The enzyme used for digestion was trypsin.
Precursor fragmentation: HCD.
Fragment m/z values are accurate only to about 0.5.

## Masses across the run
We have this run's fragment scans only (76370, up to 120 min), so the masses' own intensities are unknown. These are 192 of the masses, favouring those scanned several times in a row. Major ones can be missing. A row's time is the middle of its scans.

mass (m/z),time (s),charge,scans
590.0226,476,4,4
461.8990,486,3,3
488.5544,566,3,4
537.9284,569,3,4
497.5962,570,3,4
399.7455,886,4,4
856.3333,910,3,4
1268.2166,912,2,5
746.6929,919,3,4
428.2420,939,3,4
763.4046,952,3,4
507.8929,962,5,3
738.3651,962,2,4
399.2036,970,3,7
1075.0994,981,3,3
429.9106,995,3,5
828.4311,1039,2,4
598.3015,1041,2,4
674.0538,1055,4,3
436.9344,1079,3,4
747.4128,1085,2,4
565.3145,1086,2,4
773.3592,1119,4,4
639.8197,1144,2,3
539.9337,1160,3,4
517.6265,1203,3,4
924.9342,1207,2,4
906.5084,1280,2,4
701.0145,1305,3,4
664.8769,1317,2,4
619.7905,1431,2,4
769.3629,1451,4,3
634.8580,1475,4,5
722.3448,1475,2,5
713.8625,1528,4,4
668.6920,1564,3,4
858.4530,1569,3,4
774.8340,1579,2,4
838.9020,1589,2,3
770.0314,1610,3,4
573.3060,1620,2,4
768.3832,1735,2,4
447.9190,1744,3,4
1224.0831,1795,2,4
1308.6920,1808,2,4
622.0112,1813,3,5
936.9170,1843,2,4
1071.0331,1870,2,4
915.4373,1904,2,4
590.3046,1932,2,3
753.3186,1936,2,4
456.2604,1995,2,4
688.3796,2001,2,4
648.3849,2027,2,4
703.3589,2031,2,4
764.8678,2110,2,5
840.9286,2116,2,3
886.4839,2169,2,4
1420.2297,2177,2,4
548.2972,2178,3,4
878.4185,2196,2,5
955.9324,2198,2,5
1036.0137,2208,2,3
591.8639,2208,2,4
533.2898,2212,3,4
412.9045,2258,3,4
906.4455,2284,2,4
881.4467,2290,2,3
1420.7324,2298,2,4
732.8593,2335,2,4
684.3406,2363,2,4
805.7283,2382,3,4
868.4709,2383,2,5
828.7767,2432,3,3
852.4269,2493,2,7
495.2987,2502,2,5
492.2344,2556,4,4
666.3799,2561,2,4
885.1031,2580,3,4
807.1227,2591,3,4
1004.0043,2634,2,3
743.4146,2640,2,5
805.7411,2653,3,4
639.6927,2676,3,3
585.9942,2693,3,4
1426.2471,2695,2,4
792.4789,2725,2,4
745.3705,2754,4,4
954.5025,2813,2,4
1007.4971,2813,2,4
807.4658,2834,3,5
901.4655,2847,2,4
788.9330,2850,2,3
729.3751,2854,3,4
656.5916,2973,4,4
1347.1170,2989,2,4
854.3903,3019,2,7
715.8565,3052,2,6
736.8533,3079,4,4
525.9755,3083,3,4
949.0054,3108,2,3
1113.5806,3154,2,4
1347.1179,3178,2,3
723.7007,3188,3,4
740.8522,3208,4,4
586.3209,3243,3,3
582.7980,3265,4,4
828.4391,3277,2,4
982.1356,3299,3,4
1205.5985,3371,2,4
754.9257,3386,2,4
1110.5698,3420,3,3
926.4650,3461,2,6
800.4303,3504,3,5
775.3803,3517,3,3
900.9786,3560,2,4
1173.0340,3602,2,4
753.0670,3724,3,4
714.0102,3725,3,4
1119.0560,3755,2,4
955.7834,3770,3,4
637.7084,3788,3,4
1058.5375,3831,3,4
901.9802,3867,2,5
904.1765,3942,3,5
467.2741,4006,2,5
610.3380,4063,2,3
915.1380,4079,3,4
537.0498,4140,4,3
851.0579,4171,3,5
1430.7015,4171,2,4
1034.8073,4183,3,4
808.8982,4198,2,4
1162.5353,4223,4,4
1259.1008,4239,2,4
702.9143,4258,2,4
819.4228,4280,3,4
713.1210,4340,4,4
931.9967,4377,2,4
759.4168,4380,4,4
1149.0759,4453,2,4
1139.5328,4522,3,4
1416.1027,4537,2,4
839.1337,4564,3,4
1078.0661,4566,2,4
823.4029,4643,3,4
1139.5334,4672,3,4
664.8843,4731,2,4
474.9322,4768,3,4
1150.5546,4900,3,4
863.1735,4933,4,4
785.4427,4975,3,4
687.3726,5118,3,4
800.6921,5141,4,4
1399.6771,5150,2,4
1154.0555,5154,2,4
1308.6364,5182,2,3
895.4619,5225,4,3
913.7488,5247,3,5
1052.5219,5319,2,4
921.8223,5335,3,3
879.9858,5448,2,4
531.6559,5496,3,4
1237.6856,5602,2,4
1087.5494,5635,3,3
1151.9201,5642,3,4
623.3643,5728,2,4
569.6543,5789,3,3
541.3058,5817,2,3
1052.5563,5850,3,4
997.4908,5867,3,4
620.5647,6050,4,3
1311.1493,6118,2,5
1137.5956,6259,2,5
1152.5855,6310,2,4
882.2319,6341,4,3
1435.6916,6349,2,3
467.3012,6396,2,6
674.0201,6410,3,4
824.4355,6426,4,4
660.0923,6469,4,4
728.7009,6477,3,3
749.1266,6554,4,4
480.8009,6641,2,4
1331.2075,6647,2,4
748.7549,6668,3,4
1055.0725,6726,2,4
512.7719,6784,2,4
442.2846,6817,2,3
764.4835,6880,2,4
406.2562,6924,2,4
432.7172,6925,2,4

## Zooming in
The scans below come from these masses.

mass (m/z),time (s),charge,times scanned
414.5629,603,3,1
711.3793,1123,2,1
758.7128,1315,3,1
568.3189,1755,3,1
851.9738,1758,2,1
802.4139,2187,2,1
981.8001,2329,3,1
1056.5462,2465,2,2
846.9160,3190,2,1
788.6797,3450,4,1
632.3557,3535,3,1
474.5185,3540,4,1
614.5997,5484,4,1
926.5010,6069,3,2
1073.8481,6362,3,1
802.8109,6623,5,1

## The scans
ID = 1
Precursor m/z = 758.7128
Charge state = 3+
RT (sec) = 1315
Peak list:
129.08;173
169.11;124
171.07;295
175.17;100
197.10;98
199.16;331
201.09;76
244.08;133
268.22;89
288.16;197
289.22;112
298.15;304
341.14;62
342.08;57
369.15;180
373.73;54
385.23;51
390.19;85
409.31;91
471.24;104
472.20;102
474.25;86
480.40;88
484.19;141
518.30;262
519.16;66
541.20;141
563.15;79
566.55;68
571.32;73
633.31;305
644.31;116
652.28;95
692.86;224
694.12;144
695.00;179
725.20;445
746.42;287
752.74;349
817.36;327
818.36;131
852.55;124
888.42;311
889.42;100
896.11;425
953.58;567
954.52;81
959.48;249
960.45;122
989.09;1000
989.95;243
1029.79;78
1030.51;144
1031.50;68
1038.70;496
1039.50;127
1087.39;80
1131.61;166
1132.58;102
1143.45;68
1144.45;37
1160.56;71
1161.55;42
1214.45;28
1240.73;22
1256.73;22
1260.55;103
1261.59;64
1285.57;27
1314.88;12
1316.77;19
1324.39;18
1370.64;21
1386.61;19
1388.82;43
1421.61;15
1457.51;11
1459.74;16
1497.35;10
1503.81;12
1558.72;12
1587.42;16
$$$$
Proposed peptides:
  TPVADSEADKETAAAALDKTNR [confident]
Explained peaks:
y19++ 989.09
y18++ 953.58
y20++ 1038.70
y21+++ 725.20
y17++ 896.11
b2 199.16
y7 817.36
y8 888.42
y5 633.31
b3 298.15
a2 171.07
y6 746.42
y4 518.30
y9 959.48
y20+++ 692.86
b4 369.15
y13++ 695.00
y11 1131.61
b14++ 694.12
y10 1030.51
b5 484.19
y7 M+1 818.36
y16++ 852.55
y9 M+1 960.45
y12 1260.55
y11 M+1 1132.58
y1 175.17
y8 M+1 889.42
y7++ 409.31
y9++ 480.40
y3 390.19
b6 571.32
y10 M+1 1031.50
y11++ 566.55
b11 1143.45
y4 M+1 519.16
y12 M+1 1261.59
a4 341.14
y6++ 373.73
y13 1388.82
b11 M+1 1144.45
y13-H2O 1370.64
b14 1386.61
y14 1503.81

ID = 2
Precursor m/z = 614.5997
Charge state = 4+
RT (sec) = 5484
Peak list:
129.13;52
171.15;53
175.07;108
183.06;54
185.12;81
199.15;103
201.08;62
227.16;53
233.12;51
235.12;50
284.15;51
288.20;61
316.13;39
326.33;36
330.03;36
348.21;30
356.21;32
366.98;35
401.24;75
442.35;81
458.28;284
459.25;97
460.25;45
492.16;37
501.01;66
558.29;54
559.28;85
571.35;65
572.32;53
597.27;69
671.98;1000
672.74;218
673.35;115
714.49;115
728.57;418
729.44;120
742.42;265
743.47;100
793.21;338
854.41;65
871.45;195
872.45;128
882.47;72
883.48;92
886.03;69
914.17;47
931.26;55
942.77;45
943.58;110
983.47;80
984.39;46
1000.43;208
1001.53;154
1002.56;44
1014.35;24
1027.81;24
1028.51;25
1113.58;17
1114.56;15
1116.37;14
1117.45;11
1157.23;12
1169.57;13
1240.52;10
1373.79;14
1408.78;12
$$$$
Proposed peptides:
  RYGNRGLALLDLIEEGNLGLIR [confident]
Explained peaks:
b12++ 671.98
b13++ 728.57
b14++ 793.21
y4 458.28
y7 742.42
y9 1000.43
y8 871.45
y8 M+1 872.45
y1 175.07
y7 M+1 743.47
y4 M+1 459.25
b9-H2O or y9-NH3 983.47
y3 401.24
b16++ 886.03
y5 571.35
y8-NH3 854.41
y3++ 201.08
y2 288.20
a1 129.13
b19++ 1028.51
y10 1113.58

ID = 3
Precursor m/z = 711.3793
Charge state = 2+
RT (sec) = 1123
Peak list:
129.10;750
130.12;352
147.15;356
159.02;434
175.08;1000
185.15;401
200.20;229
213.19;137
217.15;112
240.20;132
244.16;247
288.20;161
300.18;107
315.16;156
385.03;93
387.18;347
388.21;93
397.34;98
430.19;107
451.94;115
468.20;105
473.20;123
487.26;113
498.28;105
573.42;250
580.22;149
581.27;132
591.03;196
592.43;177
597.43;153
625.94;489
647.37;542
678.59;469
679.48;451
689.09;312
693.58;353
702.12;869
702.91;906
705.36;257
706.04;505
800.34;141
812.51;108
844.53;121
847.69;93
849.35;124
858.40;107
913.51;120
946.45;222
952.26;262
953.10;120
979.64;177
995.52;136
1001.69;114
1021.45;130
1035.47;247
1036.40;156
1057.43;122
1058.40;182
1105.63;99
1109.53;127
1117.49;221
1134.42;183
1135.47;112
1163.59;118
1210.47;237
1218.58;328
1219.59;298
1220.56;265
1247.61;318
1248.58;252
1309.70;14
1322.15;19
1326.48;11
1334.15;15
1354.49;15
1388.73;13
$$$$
Proposed peptides:
  SVTGNFSRGEVIR [possible]
Explained peaks:
y1 175.08
prec-H2O++ 702.12
a2 159.02
y3 387.18
b12 1247.61
b12 M+1 1248.58
y5 573.42
b10 1035.47
y8-NH3 946.45
b11-NH3 or y10-NH3 1117.49
b11 or y10 1134.42
y2 or b3 288.20
b10 M+1 1036.40
b8 849.35
y4-H2O 498.28
y3 M+1 388.21

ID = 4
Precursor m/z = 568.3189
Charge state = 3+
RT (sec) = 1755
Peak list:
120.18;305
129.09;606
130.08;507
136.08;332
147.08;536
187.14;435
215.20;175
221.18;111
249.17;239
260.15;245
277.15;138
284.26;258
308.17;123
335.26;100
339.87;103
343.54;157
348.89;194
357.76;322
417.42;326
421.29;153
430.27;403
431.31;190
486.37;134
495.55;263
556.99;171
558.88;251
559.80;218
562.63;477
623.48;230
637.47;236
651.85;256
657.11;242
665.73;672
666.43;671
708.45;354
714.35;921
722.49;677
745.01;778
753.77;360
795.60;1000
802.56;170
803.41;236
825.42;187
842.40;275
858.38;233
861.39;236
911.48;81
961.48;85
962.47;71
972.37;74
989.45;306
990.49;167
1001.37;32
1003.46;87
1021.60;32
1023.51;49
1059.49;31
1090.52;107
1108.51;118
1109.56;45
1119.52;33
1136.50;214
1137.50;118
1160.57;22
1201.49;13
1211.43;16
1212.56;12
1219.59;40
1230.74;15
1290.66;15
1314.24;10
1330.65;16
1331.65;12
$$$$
Proposed peptides:
  LTNRQTFQFHGILK [confident]
Explained peaks:
y13++ 795.60
y6 or b6 714.35
y12++ 745.01
b12++ 722.49
b11++ 665.73
y1-H2O 129.09
y1 147.08
prec-H2O+++ 562.63
a2 187.14
y4 430.27
b6++ or y6++ 357.76
b8 or y8 989.45
immonium F 120.18
y7 842.40
y8++ or b8++ 495.55
y5++ 284.26
y2 260.15
b7 861.39
b10++ 637.47
b9 1136.50
y7-NH3 825.42
b2 215.20
b8-H2O++ or y8-H2O++ 486.37
b9 M+1 1137.50
y9 1090.52
b9-NH3 1119.52
b11 1330.65
b11 M+1 1331.65

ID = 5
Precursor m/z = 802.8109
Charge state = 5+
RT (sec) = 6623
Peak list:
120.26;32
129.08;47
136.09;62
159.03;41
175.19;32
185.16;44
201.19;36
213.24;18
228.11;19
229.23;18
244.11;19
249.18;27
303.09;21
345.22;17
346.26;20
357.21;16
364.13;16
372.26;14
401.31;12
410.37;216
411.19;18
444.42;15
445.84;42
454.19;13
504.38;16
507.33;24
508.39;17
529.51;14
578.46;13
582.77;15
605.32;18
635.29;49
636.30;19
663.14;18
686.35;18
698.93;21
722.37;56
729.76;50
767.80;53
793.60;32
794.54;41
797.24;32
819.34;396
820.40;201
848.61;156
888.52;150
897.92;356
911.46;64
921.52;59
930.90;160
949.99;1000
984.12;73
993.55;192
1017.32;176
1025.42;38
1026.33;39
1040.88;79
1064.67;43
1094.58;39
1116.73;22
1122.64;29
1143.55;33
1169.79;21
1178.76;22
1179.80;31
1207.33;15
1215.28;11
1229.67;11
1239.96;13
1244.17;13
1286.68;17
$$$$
Proposed peptides:
  IIGREIIDSRGNPTVEAEVHLEGGFVGMAAAPSGASTGSR via the M+1 peak [probable]
Explained peaks:
b27+++ 949.99
y9 819.34
b25+++ 897.92
y9++ 410.37
y9 M+1 820.40
b28+++ 993.55
b26+++ 930.90
b24+++ 848.61
b17++ 911.46
y8 722.37
y7 635.29
y10++ 445.84
immonium F 120.26
y1 175.19
y5 507.33
y7 M+1 636.30

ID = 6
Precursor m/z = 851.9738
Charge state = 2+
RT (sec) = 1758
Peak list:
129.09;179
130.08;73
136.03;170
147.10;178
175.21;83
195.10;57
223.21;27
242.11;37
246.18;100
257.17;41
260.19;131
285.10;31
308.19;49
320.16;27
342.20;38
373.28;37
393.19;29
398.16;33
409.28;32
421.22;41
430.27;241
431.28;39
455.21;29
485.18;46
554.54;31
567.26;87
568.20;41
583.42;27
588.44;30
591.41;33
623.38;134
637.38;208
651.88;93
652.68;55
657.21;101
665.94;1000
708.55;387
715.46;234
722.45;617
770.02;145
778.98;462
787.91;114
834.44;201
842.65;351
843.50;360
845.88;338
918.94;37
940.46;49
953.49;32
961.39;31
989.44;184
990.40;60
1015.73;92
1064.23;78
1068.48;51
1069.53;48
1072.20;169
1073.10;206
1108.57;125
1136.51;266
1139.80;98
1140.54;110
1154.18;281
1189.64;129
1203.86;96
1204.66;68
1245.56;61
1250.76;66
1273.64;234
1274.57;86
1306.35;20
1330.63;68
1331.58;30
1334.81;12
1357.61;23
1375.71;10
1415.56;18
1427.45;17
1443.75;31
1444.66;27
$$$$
Same neutral mass as scan 4, at another charge and at about the same time. The peaks in common include that scan's b9, b10++, b11, b11++, b12++, y1, y2 and y4.
Proposed peptides:
  LTNRQTFQFHGILK [confident]
Explained peaks:
b11++ 665.94
b12++ 722.45
b13++ 778.98
b9 1136.51
y4 430.27
b10 1273.64
b10++ 637.38
y8 or b8 989.44
y1-H2O 129.09
y1 147.10
y2 260.19
a9 1108.57
y5 567.26
b10 M+1 1274.57
b11 1330.63
a10 1245.56
b4 485.18
y5 M+1 568.20
y4 M+1 431.28
y2-H2O 242.11
y3 373.28
b12 1443.75
b11 M+1 1331.58
b12 M+1 1444.66

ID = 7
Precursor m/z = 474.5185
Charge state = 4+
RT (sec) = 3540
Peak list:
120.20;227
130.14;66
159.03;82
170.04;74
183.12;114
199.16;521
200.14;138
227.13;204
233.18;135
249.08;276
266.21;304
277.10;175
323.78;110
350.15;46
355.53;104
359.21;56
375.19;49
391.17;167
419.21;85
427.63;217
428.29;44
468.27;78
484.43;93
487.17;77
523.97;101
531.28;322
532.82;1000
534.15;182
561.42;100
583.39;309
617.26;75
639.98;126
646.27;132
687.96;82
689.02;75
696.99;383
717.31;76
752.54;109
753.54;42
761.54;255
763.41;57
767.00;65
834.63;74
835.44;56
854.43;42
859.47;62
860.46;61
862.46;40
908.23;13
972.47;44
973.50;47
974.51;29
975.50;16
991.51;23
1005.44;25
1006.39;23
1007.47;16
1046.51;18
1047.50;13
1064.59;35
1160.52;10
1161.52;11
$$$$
Proposed peptides:
  ILFENLTPLHAN(deam)SRLR [probable]
Explained peaks:
y9++ 532.82
a2 199.16
y12++ 696.99
y4 531.28
y10++ 583.39
y4++ 266.21
y13++ 761.54
immonium F 120.20
y7++ 427.63
b2 227.13
y5 646.27
y11++ 639.98
y5++ 323.78
y13-H2O++ 752.54
y9+++ 355.53
y9-H2O++ 523.97
y8++ 484.43
y12-H2O++ 687.96
y6 717.31
b5 617.26
y6++ 359.21
y7 854.43
y9 1064.59

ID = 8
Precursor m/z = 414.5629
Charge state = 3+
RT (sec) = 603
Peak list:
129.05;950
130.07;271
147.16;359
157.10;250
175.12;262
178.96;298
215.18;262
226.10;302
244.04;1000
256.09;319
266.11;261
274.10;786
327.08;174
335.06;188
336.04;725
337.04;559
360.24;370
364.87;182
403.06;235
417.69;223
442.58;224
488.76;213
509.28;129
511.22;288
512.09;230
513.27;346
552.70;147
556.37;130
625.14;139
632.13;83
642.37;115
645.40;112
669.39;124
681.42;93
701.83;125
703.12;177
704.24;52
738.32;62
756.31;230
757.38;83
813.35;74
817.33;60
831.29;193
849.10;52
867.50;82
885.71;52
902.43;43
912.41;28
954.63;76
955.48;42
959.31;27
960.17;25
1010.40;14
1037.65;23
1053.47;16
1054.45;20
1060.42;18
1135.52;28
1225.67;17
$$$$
Proposed peptides:
  LEDKSASPGLPK [confident]
Explained peaks:
y2 244.04
y1-H2O 129.05
y1 147.16
y5++ 256.09
y2-H2O 226.10
y3++ 178.96
y5 511.22
a2 215.18
y8 756.31
y9++ 442.58
y7++ 335.06
y7 669.39
y8 M+1 757.38
y8-H2O 738.32

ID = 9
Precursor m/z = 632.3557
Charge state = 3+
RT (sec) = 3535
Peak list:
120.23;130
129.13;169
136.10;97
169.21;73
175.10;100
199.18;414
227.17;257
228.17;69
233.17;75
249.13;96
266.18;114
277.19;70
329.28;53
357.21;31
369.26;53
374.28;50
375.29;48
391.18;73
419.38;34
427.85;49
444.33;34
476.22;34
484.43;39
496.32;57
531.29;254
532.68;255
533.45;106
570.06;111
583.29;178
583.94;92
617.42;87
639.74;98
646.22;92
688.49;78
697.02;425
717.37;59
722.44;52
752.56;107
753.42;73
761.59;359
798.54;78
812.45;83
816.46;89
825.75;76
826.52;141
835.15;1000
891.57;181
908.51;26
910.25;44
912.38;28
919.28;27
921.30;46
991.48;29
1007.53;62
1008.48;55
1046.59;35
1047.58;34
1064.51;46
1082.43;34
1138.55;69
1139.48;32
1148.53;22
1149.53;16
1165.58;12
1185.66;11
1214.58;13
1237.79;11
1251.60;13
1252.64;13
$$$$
Same neutral mass as scan 7, at another charge and at about the same time. The peaks in common include scan 7's y7++, y8++, y9, y9++, y10++, y11++, y12++ and y13++.
Proposed peptides:
  ILFENLTPLHAN(deam)SRLR [confident]
Explained peaks:
y14++ 835.15
y12++ 697.02
a2 199.18
y13++ 761.59
b2 227.17
y9++ 532.68
y4 531.29
y15++ 891.57
y10++ 583.29
immonium F 120.23
y4++ 266.18
y13-H2O++ 752.56
y1 175.10
y11++ 639.74
y5 646.22
b5 617.42
y6 717.37
b3 374.28
y7++ 427.85
y9 1064.51
y8++ 484.43
y9-H2O 1046.59
y3 444.33
y10 1165.58

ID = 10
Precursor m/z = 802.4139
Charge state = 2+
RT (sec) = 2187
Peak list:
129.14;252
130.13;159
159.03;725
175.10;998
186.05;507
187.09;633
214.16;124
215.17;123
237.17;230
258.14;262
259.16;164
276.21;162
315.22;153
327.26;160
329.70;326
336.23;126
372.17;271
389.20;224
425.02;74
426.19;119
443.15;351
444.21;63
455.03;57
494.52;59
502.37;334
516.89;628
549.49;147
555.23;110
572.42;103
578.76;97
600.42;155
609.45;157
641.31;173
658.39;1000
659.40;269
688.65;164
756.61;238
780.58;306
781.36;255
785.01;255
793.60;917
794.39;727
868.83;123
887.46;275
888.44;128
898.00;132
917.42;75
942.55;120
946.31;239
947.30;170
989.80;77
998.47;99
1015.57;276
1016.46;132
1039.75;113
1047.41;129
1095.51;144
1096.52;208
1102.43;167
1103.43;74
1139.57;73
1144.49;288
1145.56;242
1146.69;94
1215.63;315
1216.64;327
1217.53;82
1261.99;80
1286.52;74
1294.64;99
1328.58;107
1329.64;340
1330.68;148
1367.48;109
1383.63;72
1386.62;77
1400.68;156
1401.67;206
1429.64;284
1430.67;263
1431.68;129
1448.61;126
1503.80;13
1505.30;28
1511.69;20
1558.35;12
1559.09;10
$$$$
Proposed peptides:
  SVANAEQMDRLLTR [confident]
Explained peaks:
y5 658.39
y1 175.10
prec-H2O++ 793.60
a2 159.03
b2 187.09
y8++ 516.89
b5 443.15
y11-NH3 1329.64
y4 502.37
b11 1215.63
b13 1429.64
y8-NH3 1015.57
y7-NH3 887.46
b4 372.17
y5 M+1 659.40
b13 M+1 1430.67
b3 258.14
b9 946.31
y3 389.20
a13 1401.67
y5-NH3 641.31
b9 M+1 947.30
b10 1102.43
y2 276.21
y12-NH3 1400.68
y11-NH3 M+1 1330.68
y8-NH3 M+1 1016.46
y7-NH3 M+1 888.44
b5-NH3 426.19
b6-NH3 555.23
b12 1328.58
y9-H2O++ or b6 572.42
b10 M+1 1103.43
b5 M+1 444.21

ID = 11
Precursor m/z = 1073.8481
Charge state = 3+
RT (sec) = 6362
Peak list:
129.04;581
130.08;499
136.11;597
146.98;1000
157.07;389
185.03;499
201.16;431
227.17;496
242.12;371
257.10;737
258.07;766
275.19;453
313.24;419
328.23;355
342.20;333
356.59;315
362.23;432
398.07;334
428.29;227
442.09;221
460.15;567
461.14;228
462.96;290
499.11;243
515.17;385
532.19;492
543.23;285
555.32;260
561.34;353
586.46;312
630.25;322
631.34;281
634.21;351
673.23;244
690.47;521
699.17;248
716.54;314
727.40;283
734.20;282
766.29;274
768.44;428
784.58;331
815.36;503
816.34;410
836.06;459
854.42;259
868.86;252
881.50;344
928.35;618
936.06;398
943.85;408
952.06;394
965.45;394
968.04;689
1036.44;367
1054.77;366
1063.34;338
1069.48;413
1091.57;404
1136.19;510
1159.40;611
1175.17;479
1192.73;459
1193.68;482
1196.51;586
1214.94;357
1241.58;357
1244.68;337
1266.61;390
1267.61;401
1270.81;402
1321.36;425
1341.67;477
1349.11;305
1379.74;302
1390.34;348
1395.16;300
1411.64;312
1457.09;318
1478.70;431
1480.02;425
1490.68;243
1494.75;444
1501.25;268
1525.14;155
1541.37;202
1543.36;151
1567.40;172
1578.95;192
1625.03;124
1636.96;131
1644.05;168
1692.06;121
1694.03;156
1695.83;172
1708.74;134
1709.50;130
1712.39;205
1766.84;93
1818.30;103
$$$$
Proposed peptides:
  AIGAGELSPRDQALVTDM(ox)WENLFQQASQQ [confident]
Explained peaks:
y1 146.98
y2-H2O 257.10
y1-H2O 129.04
b14++ 690.47
b21++ 1136.19
b2 185.03
b22++ or y10 1192.73
y2 275.19
y3 362.23
b15 1478.70
b4 313.24
b13 1266.61
a2 157.07
b3 242.12
y5 561.34
y9 1063.34
b14 1379.74
y5-H2O 543.23
b8 699.17
b6 499.11

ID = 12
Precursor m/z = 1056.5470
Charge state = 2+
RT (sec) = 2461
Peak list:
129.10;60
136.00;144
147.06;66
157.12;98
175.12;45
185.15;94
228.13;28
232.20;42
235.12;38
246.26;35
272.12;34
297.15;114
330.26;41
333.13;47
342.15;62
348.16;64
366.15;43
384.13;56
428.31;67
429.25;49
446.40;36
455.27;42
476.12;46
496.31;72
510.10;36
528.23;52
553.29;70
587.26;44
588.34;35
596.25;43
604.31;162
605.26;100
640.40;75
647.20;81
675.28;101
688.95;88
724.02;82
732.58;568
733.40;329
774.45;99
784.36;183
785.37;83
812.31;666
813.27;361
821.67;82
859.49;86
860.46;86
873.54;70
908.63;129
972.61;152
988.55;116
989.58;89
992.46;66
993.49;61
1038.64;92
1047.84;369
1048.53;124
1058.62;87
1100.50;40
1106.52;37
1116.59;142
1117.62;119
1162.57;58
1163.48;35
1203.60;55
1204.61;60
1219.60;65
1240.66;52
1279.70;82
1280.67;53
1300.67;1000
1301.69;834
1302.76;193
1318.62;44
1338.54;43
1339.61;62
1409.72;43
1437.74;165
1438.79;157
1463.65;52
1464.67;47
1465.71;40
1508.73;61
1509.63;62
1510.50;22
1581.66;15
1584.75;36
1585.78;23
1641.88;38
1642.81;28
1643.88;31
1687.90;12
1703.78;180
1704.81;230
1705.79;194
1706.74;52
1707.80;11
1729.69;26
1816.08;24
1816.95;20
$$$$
Proposed peptides:
  PAQSSGFHPSGSVVAVGTLTGR [confident]
Explained peaks:
y14 1300.67
y14 M+1 1301.69
b8 812.31
prec-H2O++ 1047.84
b8 M+1 813.27
a8 784.36
y15 1437.74
y6 604.31
y15 M+1 1438.79
y10 or y20++ 972.61
y12 1116.59
y19++ 908.63
prec-NH3++ 1048.53
y12 M+1 1117.62
b3 297.15
b7 675.28
y8 774.45
y1-H2O 157.12
y17++ 821.67
a7 647.20
y9 873.54
y4-H2O 428.31
b16 M+1 1509.63
b16 1508.73
b4 384.13
y13 1203.60
b6 528.23
y3 333.13
y1 175.12
y6-NH3 587.26
b14 1338.54
b4-H2O 366.15
b15 1409.72
y2 232.20
y17 1641.88
y16 1584.75
b6-H2O 510.10
y17 M+1 1642.81
y16 M+1 1585.78

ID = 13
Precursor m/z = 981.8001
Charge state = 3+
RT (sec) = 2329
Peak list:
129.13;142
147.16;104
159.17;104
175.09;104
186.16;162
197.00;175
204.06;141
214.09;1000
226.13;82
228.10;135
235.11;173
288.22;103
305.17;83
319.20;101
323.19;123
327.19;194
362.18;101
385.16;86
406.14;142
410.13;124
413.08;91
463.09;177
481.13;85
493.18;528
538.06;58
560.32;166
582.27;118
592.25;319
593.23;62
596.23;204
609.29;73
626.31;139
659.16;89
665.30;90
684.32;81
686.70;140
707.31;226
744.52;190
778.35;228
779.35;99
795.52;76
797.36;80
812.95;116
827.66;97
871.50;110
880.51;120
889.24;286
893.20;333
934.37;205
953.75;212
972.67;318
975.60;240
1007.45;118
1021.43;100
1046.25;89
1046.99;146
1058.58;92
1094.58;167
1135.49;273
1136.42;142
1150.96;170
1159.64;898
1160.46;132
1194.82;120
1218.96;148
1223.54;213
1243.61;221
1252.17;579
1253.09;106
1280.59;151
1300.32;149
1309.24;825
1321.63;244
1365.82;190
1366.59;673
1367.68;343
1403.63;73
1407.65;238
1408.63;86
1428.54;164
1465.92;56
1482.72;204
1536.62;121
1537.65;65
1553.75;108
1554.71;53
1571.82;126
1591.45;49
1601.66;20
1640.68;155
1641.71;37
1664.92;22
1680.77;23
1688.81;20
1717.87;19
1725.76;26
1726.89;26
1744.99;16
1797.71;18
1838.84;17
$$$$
Proposed peptides:
  VNINGGAPQRITWEGSQNQDADVSSDGK [confident]
Explained peaks:
b2 214.09
y21++ 1159.64
y25++ 1309.24
y24++ 1252.17
y5 493.18
y9 893.20
y6 592.25
y11 1135.49
y14 or b13 1407.65
y8 778.35
y7 707.31
y23++ 1223.54
b3 327.19
y26++ 1365.82
b2-NH3 197.00
a2 or y2-H2O 186.16
y19++ 1046.99
y4 406.14
y1-H2O 129.13
y11 M+1 1136.42
y2 204.06
b7 626.31
y15 1536.62
b10 1007.45
immonium W 159.17
y1 147.16
y3 319.20
y10 1021.43
y8 M+1 779.35
b5-NH3 481.13
b7-NH3 609.29
y15 M+1 1537.65
y6 M+1 593.23
b16 1680.77

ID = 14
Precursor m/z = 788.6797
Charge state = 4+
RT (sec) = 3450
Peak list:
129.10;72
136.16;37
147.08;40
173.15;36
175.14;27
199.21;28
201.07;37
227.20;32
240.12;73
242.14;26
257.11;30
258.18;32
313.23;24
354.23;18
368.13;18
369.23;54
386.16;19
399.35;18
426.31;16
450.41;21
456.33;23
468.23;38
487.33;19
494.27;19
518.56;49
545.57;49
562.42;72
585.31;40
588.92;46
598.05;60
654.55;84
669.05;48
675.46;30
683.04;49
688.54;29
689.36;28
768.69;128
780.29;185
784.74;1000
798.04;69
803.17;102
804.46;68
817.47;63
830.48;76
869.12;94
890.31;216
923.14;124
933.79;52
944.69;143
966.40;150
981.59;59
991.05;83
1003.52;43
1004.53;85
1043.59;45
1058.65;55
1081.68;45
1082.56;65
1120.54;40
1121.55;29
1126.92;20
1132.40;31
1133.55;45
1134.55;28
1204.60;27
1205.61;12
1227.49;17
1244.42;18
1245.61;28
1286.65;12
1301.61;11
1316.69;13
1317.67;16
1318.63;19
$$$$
Proposed peptides:
  RAAELSGLTHSAISTIEQDKVSPAISTLQK [probable]
Explained peaks:
b8-H2O 780.29
y9 944.69
y17++ 923.14
b17++ 869.12
b13++ 654.55
b19++ 991.05
b11++ 562.42
b12++ 598.05
y20++ 1058.65
b18++ 933.79
y10 1043.59
y1 147.08
y2-NH3 258.18
y2-H2O 257.11
b9++ 450.41

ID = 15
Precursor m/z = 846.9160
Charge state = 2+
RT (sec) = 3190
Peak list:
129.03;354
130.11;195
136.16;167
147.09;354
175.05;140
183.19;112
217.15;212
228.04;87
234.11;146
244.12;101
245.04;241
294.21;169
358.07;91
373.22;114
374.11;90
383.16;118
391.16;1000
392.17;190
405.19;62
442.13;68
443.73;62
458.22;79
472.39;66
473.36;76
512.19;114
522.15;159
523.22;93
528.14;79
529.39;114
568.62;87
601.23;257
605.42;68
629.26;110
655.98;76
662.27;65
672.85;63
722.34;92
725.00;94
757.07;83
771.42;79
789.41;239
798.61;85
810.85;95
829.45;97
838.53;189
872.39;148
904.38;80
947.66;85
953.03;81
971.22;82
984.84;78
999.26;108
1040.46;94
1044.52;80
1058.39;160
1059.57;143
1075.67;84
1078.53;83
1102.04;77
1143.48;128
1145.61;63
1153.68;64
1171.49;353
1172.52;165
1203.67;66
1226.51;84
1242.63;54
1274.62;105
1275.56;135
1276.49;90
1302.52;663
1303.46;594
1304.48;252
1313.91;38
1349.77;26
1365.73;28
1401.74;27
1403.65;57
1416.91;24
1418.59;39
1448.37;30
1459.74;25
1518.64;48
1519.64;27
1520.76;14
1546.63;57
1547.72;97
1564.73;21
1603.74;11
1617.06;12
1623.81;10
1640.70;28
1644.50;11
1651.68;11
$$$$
Proposed peptides:
  DEEVQRDVSIMPFK [confident]
Explained peaks:
y3 391.16
b11 1302.52
b11 M+1 1303.46
y1-H2O 129.03
y1 147.09
b10 1171.49
b5 601.23
b2 245.04
y13++ 789.41
a2 217.15
y3 M+1 392.17
y2 294.21
b10 M+1 1172.52
b9 1058.39
y4 522.15
b7 872.39
a10 1143.48
y3-H2O 373.22
y12++ 725.00
b9-H2O 1040.46
y6 722.34
b3 374.11
y10-NH3 1203.67
b13 1546.63
a13 1518.64

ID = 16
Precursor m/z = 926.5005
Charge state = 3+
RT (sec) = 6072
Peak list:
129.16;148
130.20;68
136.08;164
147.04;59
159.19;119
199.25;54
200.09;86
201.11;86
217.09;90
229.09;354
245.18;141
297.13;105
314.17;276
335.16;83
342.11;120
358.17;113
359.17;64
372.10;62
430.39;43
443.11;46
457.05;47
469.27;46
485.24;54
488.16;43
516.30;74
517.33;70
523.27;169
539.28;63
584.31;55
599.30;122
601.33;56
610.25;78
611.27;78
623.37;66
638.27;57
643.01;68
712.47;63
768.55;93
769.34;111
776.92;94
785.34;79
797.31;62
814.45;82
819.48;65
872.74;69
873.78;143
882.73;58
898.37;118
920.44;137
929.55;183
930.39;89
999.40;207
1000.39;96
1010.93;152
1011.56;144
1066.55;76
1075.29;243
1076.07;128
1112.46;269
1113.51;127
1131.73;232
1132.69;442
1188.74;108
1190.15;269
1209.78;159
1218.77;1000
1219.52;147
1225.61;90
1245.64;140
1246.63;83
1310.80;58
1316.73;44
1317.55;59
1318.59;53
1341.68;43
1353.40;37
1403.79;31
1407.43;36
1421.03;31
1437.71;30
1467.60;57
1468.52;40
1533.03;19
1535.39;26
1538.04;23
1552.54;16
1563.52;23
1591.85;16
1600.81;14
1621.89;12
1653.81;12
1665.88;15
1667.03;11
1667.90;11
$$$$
Proposed peptides:
  ASPFLLQYIQEEIPDYRNAVIVAK [confident]
Explained peaks:
y18++ 1075.29
y19++ 1131.73
y16++ 929.55
immonium Y 136.08
y17++ 1010.93
y1-H2O 129.16
y11 1245.64
b8 920.44
b2 or y3++ 159.19
y2-H2O 200.09
y11 M+1 1246.63
b5 516.30
y11++ 623.37
y1 147.04
a6 601.33
y4 430.39

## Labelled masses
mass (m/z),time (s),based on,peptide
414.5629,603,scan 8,LEDKSASPGLPK
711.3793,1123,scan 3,SVTGNFSRGEVIR (only a guess)
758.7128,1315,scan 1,TPVADSEADKETAAAALDKTNR
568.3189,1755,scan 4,LTNRQTFQFHGILK
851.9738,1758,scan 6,LTNRQTFQFHGILK
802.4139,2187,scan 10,SVANAEQMDRLLTR
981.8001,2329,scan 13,VNINGGAPQRITWEGSQNQDADVSSDGK
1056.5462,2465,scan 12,PAQSSGFHPSGSVVAVGTLTGR
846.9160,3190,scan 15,DEEVQRDVSIMPFK
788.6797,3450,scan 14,RAAELSGLTHSAISTIEQDKVSPAISTLQK
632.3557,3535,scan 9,ILFENLTPLHAN(deam)SRLR
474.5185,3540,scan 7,ILFENLTPLHAN(deam)SRLR
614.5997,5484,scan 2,RYGNRGLALLDLIEEGNLGLIR
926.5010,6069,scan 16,ASPFLLQYIQEEIPDYRNAVIVAK
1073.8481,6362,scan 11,AIGAGELSPRDQALVTDM(ox)WENLFQQASQQ
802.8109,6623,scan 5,IIGREIIDSRGNPTVEAEVHLEGGFVGMAAAPSGASTGSR via the M+1 peak